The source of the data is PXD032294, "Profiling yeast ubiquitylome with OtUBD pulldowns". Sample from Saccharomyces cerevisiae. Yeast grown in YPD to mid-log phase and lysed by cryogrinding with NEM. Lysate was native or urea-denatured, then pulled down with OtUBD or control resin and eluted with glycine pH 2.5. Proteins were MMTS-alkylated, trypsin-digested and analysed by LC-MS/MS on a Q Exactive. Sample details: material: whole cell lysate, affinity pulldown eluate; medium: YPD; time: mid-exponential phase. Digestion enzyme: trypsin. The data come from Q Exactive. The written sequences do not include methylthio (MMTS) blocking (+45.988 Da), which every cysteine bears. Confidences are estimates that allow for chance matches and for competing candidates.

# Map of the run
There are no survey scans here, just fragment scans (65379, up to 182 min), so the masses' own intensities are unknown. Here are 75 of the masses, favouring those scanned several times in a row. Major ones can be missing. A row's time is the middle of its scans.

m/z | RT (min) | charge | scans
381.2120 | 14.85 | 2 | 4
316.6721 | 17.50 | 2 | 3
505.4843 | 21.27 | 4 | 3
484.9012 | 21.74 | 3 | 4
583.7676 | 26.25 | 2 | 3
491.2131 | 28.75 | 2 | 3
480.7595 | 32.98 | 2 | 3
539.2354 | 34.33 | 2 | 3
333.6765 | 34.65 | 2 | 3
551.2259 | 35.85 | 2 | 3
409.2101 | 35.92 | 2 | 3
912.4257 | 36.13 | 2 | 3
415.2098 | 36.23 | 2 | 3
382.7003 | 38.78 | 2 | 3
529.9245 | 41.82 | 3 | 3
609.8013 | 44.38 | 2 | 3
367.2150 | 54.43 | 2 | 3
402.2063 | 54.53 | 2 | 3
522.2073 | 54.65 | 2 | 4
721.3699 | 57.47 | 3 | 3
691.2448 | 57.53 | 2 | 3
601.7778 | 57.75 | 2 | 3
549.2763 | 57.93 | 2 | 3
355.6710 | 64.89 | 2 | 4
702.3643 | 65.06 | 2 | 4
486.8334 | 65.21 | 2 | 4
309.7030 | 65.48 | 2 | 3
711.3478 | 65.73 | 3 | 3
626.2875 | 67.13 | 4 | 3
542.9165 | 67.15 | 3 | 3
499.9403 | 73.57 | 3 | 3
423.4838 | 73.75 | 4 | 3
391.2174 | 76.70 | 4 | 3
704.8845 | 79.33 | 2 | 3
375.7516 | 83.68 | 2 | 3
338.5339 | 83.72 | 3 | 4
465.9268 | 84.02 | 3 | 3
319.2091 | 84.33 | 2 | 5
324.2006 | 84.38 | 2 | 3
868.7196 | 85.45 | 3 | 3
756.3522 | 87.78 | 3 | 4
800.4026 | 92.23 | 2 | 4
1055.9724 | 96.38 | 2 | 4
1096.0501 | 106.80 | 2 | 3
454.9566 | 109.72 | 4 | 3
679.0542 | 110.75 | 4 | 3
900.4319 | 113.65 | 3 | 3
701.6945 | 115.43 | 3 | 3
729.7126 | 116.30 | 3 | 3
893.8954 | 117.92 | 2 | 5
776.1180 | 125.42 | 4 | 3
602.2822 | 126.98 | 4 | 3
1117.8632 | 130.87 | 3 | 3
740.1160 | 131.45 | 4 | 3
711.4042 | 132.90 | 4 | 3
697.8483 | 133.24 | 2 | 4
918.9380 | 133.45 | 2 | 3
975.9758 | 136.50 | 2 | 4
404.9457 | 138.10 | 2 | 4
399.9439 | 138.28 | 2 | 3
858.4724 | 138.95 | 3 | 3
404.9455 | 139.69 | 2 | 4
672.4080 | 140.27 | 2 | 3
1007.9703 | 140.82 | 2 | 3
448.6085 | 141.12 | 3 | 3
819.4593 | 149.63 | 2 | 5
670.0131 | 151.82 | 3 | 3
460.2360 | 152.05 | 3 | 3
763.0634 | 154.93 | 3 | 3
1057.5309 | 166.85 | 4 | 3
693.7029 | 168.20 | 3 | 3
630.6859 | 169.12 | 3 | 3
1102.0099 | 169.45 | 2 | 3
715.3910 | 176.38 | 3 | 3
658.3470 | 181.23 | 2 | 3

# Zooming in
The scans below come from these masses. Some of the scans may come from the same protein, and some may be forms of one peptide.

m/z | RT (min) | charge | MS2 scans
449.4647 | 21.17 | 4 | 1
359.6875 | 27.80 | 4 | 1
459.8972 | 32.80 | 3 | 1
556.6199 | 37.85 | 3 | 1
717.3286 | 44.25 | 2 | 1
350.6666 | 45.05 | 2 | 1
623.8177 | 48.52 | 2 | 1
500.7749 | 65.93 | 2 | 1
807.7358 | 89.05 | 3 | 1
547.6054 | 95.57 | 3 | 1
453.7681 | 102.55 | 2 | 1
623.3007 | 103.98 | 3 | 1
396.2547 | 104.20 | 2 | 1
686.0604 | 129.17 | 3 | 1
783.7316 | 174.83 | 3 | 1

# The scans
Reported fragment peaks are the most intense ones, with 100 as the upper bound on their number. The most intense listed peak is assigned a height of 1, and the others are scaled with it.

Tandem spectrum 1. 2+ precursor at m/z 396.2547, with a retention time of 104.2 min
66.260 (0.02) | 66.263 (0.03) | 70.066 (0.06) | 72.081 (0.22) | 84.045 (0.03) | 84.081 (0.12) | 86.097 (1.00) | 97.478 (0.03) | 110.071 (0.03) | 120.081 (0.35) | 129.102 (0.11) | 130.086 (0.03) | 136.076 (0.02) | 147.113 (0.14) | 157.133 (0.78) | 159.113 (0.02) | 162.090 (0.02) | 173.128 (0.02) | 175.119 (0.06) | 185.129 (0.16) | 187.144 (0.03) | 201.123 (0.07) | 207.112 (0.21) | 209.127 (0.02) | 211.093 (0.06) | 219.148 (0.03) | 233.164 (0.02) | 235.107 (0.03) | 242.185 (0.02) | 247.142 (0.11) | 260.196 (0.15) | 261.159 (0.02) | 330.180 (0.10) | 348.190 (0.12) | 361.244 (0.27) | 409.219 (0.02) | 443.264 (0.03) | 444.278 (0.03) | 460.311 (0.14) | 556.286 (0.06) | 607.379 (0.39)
Rank 1: ALFVTLK [99%]
Fragment assignments: 72.08 imm(V), 84.08 imm(K-NH3), 86.10 imm(L/I), 120.08 imm(F), 129.10 y1-H2O, 130.09 y1-NH3, 147.11 y1, 157.13 a2, 173.13 int(VT-CO), 185.13 b2, 201.12 int(VT), 219.15 int(FV-CO), 233.16 int(LF-CO), 242.19 y2-H2O, 247.14 int(FV), 260.20 y2, 261.16 int(LF), 330.18 int(FVT-H2O), 348.19 int(FVT), 361.24 y3, 460.31 y4, 607.38 y5

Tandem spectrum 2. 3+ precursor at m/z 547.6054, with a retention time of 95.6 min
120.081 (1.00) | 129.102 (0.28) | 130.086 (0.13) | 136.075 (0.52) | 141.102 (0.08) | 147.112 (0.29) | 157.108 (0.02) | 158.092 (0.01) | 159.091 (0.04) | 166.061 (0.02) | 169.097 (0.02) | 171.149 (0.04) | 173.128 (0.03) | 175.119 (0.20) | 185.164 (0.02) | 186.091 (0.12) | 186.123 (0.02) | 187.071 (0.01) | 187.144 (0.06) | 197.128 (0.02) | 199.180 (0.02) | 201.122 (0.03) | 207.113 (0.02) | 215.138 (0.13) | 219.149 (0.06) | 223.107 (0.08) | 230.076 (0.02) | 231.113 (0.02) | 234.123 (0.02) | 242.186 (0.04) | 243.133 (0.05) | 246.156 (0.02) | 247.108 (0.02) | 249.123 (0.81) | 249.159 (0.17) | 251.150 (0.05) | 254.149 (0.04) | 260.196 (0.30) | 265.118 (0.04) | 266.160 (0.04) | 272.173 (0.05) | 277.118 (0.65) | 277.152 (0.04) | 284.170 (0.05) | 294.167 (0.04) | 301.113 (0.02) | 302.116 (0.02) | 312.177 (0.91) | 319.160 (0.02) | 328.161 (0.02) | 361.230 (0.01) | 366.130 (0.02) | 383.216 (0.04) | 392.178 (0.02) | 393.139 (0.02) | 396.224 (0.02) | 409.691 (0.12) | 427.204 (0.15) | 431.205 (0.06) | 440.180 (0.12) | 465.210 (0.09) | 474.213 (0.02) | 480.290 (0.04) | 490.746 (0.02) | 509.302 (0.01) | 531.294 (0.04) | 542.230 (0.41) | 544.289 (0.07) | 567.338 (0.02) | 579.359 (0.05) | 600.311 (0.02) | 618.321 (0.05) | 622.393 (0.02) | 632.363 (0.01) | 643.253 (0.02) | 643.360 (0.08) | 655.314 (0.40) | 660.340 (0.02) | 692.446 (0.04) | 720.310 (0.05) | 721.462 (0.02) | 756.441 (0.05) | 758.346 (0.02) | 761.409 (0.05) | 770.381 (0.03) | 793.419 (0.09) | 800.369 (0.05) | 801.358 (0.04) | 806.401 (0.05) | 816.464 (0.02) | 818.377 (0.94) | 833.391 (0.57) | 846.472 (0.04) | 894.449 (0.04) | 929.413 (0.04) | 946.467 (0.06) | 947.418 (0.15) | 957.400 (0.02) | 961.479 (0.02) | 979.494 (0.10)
Rank 1: IESYDNYLVIM[+15.9949]HK [90%]
Fragment assignments: 129.10 y1-H2O, 130.09 y1-NH3, 136.08 imm(Y), 147.11 y1, 215.14 a2, 243.13 b2, 266.16 y2-H2O, 284.17 y2, 431.21 y3, 480.29 y4-CH4SO, 544.29 y4, 579.36 y5-CH4SO, 643.36 y5, 692.45 y6-CH4SO, 756.44 y6

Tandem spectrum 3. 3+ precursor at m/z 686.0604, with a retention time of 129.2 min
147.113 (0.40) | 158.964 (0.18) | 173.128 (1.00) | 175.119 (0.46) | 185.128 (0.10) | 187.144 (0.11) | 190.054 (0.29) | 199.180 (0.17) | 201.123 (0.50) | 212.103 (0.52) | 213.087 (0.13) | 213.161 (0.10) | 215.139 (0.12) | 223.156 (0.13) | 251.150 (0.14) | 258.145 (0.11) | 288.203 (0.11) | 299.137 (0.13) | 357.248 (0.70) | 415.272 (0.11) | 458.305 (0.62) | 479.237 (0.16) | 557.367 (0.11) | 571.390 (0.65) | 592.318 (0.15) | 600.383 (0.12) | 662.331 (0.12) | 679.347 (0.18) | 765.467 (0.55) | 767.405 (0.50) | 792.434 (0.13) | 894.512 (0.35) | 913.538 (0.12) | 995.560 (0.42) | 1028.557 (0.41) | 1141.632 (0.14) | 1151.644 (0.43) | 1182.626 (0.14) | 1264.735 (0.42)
Rank 1: SLINNHIIGVTEGHLAVLR [99%]
Fragment assignments: 173.13 a2, 175.12 y1, 185.13 int(LA), 201.12 b2, 223.16 int(HI-CO), 251.15 int(HI), 258.15 int(GVT), 288.20 y2, 458.31 y4, 479.24 int(INNH), 571.39 y5, 662.33 b6-NH3, 679.35 b6, 765.47 y7, 792.43 b7, 894.51 y8, 995.56 y9, 1151.64 y11, 1264.74 y12

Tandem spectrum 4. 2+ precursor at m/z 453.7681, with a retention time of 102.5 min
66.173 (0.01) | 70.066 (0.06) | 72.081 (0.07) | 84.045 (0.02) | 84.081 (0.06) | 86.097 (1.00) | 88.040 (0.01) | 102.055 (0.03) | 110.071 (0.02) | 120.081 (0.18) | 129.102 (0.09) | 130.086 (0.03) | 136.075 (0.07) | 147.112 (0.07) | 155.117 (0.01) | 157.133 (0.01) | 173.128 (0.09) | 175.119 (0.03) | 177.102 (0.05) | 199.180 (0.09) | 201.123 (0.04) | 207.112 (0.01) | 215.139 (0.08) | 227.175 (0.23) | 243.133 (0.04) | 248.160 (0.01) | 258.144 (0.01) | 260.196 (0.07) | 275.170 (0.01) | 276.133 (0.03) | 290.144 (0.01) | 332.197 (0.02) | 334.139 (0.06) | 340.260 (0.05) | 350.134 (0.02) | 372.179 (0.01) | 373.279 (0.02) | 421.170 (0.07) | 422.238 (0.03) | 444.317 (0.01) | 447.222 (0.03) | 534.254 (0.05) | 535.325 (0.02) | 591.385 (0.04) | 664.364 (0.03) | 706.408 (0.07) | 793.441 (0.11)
Rank 1: LSDFAIIK [99%]
Fragment assignments: 84.08 imm(K-NH3), 86.10 imm(L/I), 88.04 imm(D), 120.08 imm(F), 129.10 y1-H2O, 130.09 y1-NH3, 147.11 y1, 173.13 a2, 199.18 int(II-CO), 201.12 b2, 227.18 int(II), 260.20 y2, 332.20 int(FAI), 334.14 int(DFA), 350.13 int(SDF), 373.28 y3, 421.17 int(SDFA), 444.32 y4, 447.22 int(DFAI), 534.25 b5, 591.39 y5, 706.41 y6, 793.44 y7

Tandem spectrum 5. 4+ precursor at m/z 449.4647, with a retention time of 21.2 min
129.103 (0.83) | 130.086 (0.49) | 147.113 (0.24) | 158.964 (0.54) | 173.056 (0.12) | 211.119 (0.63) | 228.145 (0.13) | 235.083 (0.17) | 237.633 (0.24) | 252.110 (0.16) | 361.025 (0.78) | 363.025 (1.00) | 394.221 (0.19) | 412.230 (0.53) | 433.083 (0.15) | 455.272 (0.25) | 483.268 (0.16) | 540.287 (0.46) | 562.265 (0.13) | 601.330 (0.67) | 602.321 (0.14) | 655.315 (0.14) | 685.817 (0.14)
Rank 1: ARPSAGDEDSAHPDKNK [90%]
Fragment assignments: 129.10 y1-H2O, 130.09 y1-NH3, 147.11 y1, 173.06 int(GD), 211.12 b2-NH3, 228.15 b2, 394.22 b4-H2O, 412.23 b4, 455.27 a5, 483.27 b5, 540.29 b6, 601.33 y5, 655.32 b7

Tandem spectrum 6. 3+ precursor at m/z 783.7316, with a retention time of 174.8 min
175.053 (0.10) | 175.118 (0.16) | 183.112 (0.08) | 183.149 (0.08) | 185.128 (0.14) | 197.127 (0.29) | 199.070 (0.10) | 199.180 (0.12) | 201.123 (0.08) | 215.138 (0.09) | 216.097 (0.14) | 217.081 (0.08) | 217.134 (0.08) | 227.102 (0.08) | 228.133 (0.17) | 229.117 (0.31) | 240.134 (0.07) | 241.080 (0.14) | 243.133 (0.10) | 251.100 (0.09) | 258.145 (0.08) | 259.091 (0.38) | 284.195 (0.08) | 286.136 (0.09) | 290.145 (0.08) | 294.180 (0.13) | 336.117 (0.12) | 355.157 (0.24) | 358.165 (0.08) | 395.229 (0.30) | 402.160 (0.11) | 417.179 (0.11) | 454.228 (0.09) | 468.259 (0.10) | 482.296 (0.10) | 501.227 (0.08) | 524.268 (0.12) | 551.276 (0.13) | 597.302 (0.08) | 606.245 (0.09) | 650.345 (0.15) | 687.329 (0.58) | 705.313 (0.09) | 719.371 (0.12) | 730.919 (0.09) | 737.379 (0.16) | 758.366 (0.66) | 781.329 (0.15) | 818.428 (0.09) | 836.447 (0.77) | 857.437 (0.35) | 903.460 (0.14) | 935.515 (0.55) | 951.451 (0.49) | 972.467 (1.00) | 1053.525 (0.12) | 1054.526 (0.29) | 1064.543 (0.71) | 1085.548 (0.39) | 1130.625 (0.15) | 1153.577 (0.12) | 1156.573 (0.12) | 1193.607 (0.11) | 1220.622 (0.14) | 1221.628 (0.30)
Rank 1: VPEQPVSVVEEAIDVAYETFK [98%]
Fragment assignments: 185.13 int(AI), 197.13 b2, 201.12 int(VE-CO), 227.10 int(PE), 229.12 int(VE), 241.08 int(EE-H2O), 259.09 int(EE), 286.14 int(DVA), 294.18 y2, 355.16 int(PEQ), 395.23 y3, 454.23 b4, 482.30 int(PVSVV), 524.27 y4, 551.28 b5, 650.35 b6, 687.33 y5, 719.37 b7-H2O, 737.38 b7, 758.37 y6, 818.43 b8-H2O, 836.45 b8, 857.44 y7, 935.52 b9, 972.47 y8, 1064.54 b10, 1085.55 y9, 1156.57 y10, 1193.61 b11

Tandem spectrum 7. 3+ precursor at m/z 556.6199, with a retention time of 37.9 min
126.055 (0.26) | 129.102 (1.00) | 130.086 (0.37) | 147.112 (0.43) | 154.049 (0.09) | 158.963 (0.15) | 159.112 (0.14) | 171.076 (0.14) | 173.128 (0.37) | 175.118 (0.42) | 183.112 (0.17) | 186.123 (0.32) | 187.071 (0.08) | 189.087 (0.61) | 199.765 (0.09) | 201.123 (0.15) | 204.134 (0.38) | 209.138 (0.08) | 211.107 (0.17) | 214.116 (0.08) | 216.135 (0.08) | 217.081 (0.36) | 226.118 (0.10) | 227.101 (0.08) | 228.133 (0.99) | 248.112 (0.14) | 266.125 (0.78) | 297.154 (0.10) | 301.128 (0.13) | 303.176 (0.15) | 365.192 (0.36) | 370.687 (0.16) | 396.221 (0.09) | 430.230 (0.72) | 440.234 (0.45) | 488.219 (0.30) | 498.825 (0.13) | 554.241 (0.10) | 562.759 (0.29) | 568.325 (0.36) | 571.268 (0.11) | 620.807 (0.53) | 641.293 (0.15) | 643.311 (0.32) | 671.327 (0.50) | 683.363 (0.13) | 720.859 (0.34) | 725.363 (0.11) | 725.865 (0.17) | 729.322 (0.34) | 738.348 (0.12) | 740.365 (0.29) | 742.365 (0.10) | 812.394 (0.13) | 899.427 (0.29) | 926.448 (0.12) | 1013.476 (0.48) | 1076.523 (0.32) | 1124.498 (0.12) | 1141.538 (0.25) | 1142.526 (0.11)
Rank 1: INVTVQNSEDKHQR [99%]
Fragment assignments: 175.12 y1, 211.11 b2-NH3, 228.13 b2, 303.18 y2, 440.23 y3, 562.76 y9-NH3^2+, 568.33 y4, 571.27 y9^2+, 620.81 y10^2+, 671.33 y11^2+, 683.36 y5, 720.86 y12^2+, 812.39 y6, 899.43 y7, 1013.48 y8, 1124.50 y9-NH3, 1141.54 y9

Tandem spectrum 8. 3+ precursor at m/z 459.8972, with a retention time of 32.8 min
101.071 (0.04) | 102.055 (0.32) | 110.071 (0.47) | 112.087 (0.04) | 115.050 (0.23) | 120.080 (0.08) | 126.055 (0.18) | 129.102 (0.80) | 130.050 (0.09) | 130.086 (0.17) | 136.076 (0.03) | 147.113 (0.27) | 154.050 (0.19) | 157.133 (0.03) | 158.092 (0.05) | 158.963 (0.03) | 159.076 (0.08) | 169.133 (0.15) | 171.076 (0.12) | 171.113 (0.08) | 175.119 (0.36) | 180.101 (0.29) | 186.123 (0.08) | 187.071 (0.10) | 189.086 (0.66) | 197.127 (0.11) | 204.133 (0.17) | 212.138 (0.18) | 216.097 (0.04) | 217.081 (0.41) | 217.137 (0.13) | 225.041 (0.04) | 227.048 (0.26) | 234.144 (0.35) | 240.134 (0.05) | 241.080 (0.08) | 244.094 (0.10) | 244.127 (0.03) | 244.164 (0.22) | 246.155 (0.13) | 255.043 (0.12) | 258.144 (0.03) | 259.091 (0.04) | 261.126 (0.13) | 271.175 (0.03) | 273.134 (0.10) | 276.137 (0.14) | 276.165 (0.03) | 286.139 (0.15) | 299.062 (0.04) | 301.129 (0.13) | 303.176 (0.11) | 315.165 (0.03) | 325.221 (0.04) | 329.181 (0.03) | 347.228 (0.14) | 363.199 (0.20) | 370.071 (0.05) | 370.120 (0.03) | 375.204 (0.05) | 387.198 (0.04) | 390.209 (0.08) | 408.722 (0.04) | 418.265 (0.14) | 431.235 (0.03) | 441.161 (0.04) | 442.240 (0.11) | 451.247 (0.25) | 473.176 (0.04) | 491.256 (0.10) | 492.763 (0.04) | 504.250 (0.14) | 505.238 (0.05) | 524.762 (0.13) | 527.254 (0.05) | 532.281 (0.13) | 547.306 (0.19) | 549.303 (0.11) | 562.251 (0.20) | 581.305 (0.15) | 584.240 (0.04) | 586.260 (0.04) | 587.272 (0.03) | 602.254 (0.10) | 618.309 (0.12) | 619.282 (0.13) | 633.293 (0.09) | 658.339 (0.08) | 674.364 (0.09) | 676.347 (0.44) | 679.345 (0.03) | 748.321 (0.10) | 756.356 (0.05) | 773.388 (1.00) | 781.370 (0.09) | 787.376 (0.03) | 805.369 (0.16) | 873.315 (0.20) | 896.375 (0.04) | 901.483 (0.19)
Rank 1: SELM[+15.9949]KPNAQSTR [99%]
Fragment assignments: 101.07 imm(Q), 102.06 imm(E), 112.09 imm(R-NH3), 158.09 y1-NH3, 175.12 y1, 189.09 a2, 217.08 b2, 273.13 y5-NH3^2+, 276.17 y2, 363.20 y3, 387.20 y7^2+, 442.24 y8-H2O^2+, 451.25 y8^2+, 491.26 y4, 492.76 y9-CH4SO^2+, 524.76 y9^2+, 549.30 y10-CH4SO^2+, 581.31 y10^2+, 756.36 y7-NH3, 773.39 y7, 901.48 y8

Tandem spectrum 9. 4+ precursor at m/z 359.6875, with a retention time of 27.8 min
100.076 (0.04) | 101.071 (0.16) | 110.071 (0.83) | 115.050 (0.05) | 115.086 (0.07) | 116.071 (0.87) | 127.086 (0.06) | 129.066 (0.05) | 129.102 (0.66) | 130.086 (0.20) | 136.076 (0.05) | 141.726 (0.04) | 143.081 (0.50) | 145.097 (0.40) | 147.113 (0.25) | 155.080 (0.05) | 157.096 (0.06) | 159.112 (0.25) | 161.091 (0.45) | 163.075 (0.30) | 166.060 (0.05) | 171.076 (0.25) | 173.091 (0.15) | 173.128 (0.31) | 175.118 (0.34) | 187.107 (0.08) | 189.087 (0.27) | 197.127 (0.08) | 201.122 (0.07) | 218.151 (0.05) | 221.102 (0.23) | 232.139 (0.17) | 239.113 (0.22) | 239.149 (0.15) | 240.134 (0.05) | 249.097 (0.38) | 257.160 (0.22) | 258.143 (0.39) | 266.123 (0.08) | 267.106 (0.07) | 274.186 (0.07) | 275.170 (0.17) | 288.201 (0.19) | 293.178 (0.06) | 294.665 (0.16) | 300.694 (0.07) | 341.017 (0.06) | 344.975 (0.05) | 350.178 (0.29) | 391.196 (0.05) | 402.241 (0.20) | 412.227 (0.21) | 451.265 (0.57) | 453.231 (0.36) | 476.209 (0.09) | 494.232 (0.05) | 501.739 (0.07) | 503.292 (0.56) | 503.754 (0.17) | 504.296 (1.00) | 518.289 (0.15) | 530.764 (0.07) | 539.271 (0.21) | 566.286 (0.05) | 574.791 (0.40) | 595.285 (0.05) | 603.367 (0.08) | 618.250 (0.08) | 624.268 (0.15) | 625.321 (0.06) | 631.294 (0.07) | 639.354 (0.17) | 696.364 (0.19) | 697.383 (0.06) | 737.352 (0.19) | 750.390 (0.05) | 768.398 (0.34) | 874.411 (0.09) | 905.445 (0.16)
Rank 1: VSTAATHENIHQK [99%]
Fragment assignments: 101.07 imm(Q), 110.07 imm(H), 129.10 y1-H2O, 130.09 y1-NH3, 147.11 y1, 159.11 a2, 187.11 b2, 257.16 y2-H2O, 258.14 y2-NH3, 275.17 y2, 412.23 y3, 453.23 y7^2+, 494.23 int(HENI), 503.75 y8^2+, 530.76 y9-NH3^2+, 539.27 y9^2+, 566.29 y10-NH3^2+, 574.79 y10^2+, 625.32 y11^2+, 639.35 y5, 750.39 y6-H2O, 768.40 y6, 905.45 y7

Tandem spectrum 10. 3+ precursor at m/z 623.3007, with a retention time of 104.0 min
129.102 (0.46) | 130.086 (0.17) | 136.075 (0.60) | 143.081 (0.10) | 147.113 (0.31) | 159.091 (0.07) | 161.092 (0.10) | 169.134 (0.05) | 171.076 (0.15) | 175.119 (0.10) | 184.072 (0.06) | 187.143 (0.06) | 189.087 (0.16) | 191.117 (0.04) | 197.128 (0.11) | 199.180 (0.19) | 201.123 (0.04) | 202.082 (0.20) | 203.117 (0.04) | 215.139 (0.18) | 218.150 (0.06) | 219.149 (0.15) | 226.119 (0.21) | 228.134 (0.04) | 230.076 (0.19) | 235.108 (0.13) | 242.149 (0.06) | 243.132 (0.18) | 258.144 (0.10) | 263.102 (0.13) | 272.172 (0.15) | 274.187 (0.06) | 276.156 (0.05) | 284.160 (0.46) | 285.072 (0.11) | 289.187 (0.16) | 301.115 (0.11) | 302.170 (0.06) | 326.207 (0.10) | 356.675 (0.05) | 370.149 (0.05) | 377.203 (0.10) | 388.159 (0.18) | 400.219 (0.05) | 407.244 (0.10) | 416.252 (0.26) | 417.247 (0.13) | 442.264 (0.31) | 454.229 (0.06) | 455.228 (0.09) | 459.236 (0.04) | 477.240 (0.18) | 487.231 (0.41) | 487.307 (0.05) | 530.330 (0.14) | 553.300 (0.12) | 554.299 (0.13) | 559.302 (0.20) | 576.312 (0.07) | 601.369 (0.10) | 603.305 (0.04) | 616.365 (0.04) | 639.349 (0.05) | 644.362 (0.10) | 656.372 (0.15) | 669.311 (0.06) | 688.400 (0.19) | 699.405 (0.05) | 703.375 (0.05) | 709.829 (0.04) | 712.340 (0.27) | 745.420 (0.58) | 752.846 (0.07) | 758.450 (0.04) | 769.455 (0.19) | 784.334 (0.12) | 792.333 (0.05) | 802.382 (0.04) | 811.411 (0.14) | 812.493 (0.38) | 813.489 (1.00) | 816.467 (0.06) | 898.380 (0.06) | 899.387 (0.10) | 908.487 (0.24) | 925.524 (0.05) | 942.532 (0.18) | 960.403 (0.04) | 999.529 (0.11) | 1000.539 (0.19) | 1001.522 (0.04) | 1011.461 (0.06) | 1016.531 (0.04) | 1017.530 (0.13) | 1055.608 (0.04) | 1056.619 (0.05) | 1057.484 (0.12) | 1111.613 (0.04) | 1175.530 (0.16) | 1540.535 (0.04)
Rank 1: YSHVPQVCYGSALQAAK [99%]
Fragment assignments: 129.10 y1-H2O, 130.09 y1-NH3, 136.08 imm(Y), 147.11 y1, 201.12 y2-NH3, 218.15 y2, 289.19 y3, 356.68 b6^2+, 370.15 b3-H2O, 388.16 b3, 400.22 y4-NH3, 417.25 y4, 459.24 a4, 487.23 b4, 530.33 y5, 601.37 y6, 688.40 y7, 712.34 b6, 745.42 y8, 811.41 b7, 908.49 y9, 960.40 b8, 1057.48 y10

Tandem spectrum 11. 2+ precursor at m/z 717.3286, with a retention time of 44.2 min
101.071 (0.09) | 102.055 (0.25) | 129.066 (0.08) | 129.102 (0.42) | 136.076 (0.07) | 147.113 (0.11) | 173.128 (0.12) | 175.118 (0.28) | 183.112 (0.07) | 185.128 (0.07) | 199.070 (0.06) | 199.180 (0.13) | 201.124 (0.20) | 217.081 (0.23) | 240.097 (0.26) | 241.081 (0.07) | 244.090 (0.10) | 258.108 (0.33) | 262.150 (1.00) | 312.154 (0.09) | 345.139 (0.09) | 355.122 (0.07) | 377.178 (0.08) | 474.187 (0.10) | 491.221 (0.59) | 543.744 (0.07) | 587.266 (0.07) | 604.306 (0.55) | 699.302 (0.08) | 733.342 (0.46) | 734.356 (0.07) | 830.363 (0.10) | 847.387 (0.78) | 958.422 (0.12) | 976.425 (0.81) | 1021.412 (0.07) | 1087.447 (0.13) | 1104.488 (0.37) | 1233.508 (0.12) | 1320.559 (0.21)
Rank 1: LSEQENEINDSR [99%]
Fragment assignments: 101.07 imm(Q), 102.06 imm(E), 173.13 a2, 175.12 y1, 183.11 b2-H2O, 199.07 int(SE-H2O), 201.12 b2, 217.08 int(SE), 240.10 int(EQ-H2O), 244.09 int(EN), 258.11 int(EQ), 262.15 y2, 312.15 b3-H2O, 345.14 int(SEQ), 377.18 y3, 474.19 y4-NH3, 491.22 y4, 543.74 y9-H2O^2+, 587.27 b5, 604.31 y5, 733.34 y6, 830.36 b7, 847.39 y7, 958.42 y8-H2O, 976.43 y8, 1087.45 y9-NH3, 1104.49 y9, 1320.56 y11

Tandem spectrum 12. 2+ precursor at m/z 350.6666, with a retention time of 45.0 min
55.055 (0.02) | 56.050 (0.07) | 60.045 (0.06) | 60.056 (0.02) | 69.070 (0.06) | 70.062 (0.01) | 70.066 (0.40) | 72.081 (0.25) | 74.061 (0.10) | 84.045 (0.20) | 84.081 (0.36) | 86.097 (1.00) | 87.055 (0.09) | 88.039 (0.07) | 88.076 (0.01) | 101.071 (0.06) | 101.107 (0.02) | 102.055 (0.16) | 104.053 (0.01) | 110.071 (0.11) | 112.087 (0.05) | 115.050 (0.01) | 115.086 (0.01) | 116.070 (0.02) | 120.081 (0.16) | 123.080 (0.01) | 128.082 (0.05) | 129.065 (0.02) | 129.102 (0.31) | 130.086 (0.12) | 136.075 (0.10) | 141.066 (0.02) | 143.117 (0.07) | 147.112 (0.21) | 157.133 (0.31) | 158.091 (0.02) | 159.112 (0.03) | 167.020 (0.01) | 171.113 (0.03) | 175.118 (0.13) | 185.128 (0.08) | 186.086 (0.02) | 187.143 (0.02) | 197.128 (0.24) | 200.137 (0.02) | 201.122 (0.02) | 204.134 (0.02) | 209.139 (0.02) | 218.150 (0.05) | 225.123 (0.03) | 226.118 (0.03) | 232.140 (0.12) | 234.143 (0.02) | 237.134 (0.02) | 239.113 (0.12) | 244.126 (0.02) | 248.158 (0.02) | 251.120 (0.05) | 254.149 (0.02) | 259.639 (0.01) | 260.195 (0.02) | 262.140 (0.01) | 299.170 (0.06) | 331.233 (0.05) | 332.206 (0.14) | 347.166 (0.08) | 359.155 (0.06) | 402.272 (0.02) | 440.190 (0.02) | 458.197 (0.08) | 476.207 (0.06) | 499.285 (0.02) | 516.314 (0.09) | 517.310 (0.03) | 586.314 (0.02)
Rank 1: unassigned

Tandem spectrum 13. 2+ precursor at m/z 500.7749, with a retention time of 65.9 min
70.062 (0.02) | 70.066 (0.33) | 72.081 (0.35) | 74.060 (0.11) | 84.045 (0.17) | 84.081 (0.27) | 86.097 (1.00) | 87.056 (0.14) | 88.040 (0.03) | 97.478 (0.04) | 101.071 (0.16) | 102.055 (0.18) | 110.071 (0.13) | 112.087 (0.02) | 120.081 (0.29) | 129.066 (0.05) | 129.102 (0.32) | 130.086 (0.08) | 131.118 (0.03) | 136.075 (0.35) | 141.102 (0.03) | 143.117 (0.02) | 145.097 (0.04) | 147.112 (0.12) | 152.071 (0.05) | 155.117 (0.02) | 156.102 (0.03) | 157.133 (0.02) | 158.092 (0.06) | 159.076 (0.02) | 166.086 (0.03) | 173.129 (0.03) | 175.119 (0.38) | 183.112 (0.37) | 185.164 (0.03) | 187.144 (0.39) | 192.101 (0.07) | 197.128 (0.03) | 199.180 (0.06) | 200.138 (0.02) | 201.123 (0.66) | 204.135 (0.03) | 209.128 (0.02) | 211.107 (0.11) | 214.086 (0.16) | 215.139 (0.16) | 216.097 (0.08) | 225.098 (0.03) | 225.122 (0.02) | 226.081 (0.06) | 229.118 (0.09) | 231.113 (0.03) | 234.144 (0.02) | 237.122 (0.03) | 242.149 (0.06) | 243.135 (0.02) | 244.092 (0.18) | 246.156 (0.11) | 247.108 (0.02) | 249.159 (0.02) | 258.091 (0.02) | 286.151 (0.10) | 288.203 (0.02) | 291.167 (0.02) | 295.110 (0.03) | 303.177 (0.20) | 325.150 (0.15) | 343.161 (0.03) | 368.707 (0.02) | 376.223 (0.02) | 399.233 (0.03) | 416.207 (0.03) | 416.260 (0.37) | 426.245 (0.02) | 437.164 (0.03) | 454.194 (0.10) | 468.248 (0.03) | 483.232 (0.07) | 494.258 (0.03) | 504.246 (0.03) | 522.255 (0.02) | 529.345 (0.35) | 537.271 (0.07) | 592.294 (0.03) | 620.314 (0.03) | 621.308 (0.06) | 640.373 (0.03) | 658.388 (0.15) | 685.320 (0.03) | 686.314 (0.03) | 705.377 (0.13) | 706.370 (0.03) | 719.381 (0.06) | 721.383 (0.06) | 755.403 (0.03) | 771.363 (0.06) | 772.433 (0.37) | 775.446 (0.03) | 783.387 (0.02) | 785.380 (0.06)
Rank 1: EVNELLQR [99%]
Fragment assignments: 72.08 imm(V), 84.05 imm(E-H2O), 86.10 imm(L/I), 87.06 imm(N), 101.07 imm(Q), 102.06 a1, 112.09 imm(R-NH3), 158.09 y1-NH3, 175.12 y1, 201.12 a2, 211.11 b2-H2O, 215.14 int(EL-CO), 216.10 int(NE-CO), 225.12 int(EL-H2O), 226.08 int(NE-H2O), 229.12 b2, 242.15 int(LQ), 243.14 int(EL), 244.09 int(NE), 286.15 y2-NH3, 303.18 y2, 325.15 b3-H2O, 343.16 b3, 399.23 y3-NH3, 416.26 y3, 454.19 b4-H2O, 529.35 y4, 640.37 y5-H2O, 658.39 y5, 755.40 y6-NH3, 772.43 y6

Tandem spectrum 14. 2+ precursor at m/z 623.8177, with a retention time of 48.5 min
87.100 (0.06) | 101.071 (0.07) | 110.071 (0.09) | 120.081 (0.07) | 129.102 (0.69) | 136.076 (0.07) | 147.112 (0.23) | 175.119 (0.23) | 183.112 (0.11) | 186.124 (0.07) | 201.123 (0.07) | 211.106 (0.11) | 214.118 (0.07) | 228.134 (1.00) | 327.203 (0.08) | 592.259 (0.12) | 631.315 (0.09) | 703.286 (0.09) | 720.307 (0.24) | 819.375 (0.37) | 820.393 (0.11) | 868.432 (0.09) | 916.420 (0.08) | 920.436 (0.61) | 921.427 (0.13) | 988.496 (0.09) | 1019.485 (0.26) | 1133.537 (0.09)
Relative to scan 7, this peptide measures about 421.22 Da lighter. Recurring here: scan 7's b2. Moved by the same mass: scan 7's y4 to 147.11 (y1 here), y8 to 592.26 (y5 here), y9 to 720.31 (y6 here).
Rank 1: INVTVQNSEDK [99%]
Fragment assignments: 101.07 imm(Q), 129.10 y1-H2O, 147.11 y1, 183.11 int(VT-H2O), 186.12 int(NV-CO), 201.12 int(VT), 211.11 b2-NH3, 214.12 int(NV), 228.13 b2, 327.20 b3, 592.26 y5, 703.29 y6-NH3, 720.31 y6, 819.38 y7, 920.44 y8, 1019.49 y9, 1133.54 y10

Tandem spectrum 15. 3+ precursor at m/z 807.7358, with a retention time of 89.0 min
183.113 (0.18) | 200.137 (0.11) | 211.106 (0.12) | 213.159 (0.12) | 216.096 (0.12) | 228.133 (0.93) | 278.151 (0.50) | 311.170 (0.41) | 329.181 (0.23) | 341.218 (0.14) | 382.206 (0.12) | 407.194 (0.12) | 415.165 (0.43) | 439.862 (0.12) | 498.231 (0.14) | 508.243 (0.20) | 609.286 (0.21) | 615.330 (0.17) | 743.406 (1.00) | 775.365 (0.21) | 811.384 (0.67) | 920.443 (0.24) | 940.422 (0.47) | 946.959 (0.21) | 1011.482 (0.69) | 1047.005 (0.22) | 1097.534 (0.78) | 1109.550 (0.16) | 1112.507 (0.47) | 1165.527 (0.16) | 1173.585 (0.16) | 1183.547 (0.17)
Rank 1: INTAEIDRPEVATAETTTTEMK [99%]
Fragment assignments: 200.14 a2, 211.11 b2-NH3, 216.10 int(NT), 228.13 b2, 278.15 y2, 311.17 b3-H2O, 329.18 b3, 382.21 b4-H2O, 407.19 y3, 498.23 int(DRPE), 508.24 y4, 609.29 y5, 811.38 y7, 940.42 y8, 946.96 y17^2+, 1047.01 y19^2+, 1097.53 y20^2+, 1112.51 y10, 1165.53 y11-H2O, 1183.55 y11

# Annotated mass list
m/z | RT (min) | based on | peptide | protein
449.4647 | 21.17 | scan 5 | ARPSAGDEDSAHPDKNK | STE12
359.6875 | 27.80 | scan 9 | VSTAATHENIHQK | SFB3
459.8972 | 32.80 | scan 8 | SELM[+15.9949]KPNAQSTR | SFB3
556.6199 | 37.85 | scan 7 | INVTVQNSEDKHQR | MRPL6
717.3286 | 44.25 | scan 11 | LSEQENEINDSR | SHE9
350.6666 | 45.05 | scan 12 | unassigned | -
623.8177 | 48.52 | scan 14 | INVTVQNSEDK | MRPL6
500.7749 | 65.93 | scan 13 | EVNELLQR | SHE9
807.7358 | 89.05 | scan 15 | INTAEIDRPEVATAETTTTEMK | SHE9
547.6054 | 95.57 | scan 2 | IESYDNYLVIM[+15.9949]HK | SFB3
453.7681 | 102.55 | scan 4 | LSDFAIIK | SSY5
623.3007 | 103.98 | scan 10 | YSHVPQVCYGSALQAAK | SFB3
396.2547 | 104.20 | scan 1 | ALFVTLK | SHE9
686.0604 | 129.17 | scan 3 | SLINNHIIGVTEGHLAVLR | MRPL6
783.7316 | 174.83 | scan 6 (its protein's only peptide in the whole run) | VPEQPVSVVEEAIDVAYETFK | UGA2 (rests on one peptide)

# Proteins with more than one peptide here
- Scans 1, 11, 13 and 15: 4 peptides of Sensitive to high expression protein 9, mitochondrial (SHE9, Q04172). These scans cover residues 109-120, 219-226, 382-403 and 414-420 of its 456 residues.
- Scans 2, 8, 9 and 10: 4 peptides of SED5-binding protein 3 (SFB3, P38810). These scans cover residues 405-421, 702-713, 887-899 and 913-925 of its 929 residues.
- Scans 3, 7 and 14: 3 peptides of Large ribosomal subunit protein uL6m (MRPL6, P32904). These scans cover residues 84-97 and 105-123 of its 214 residues.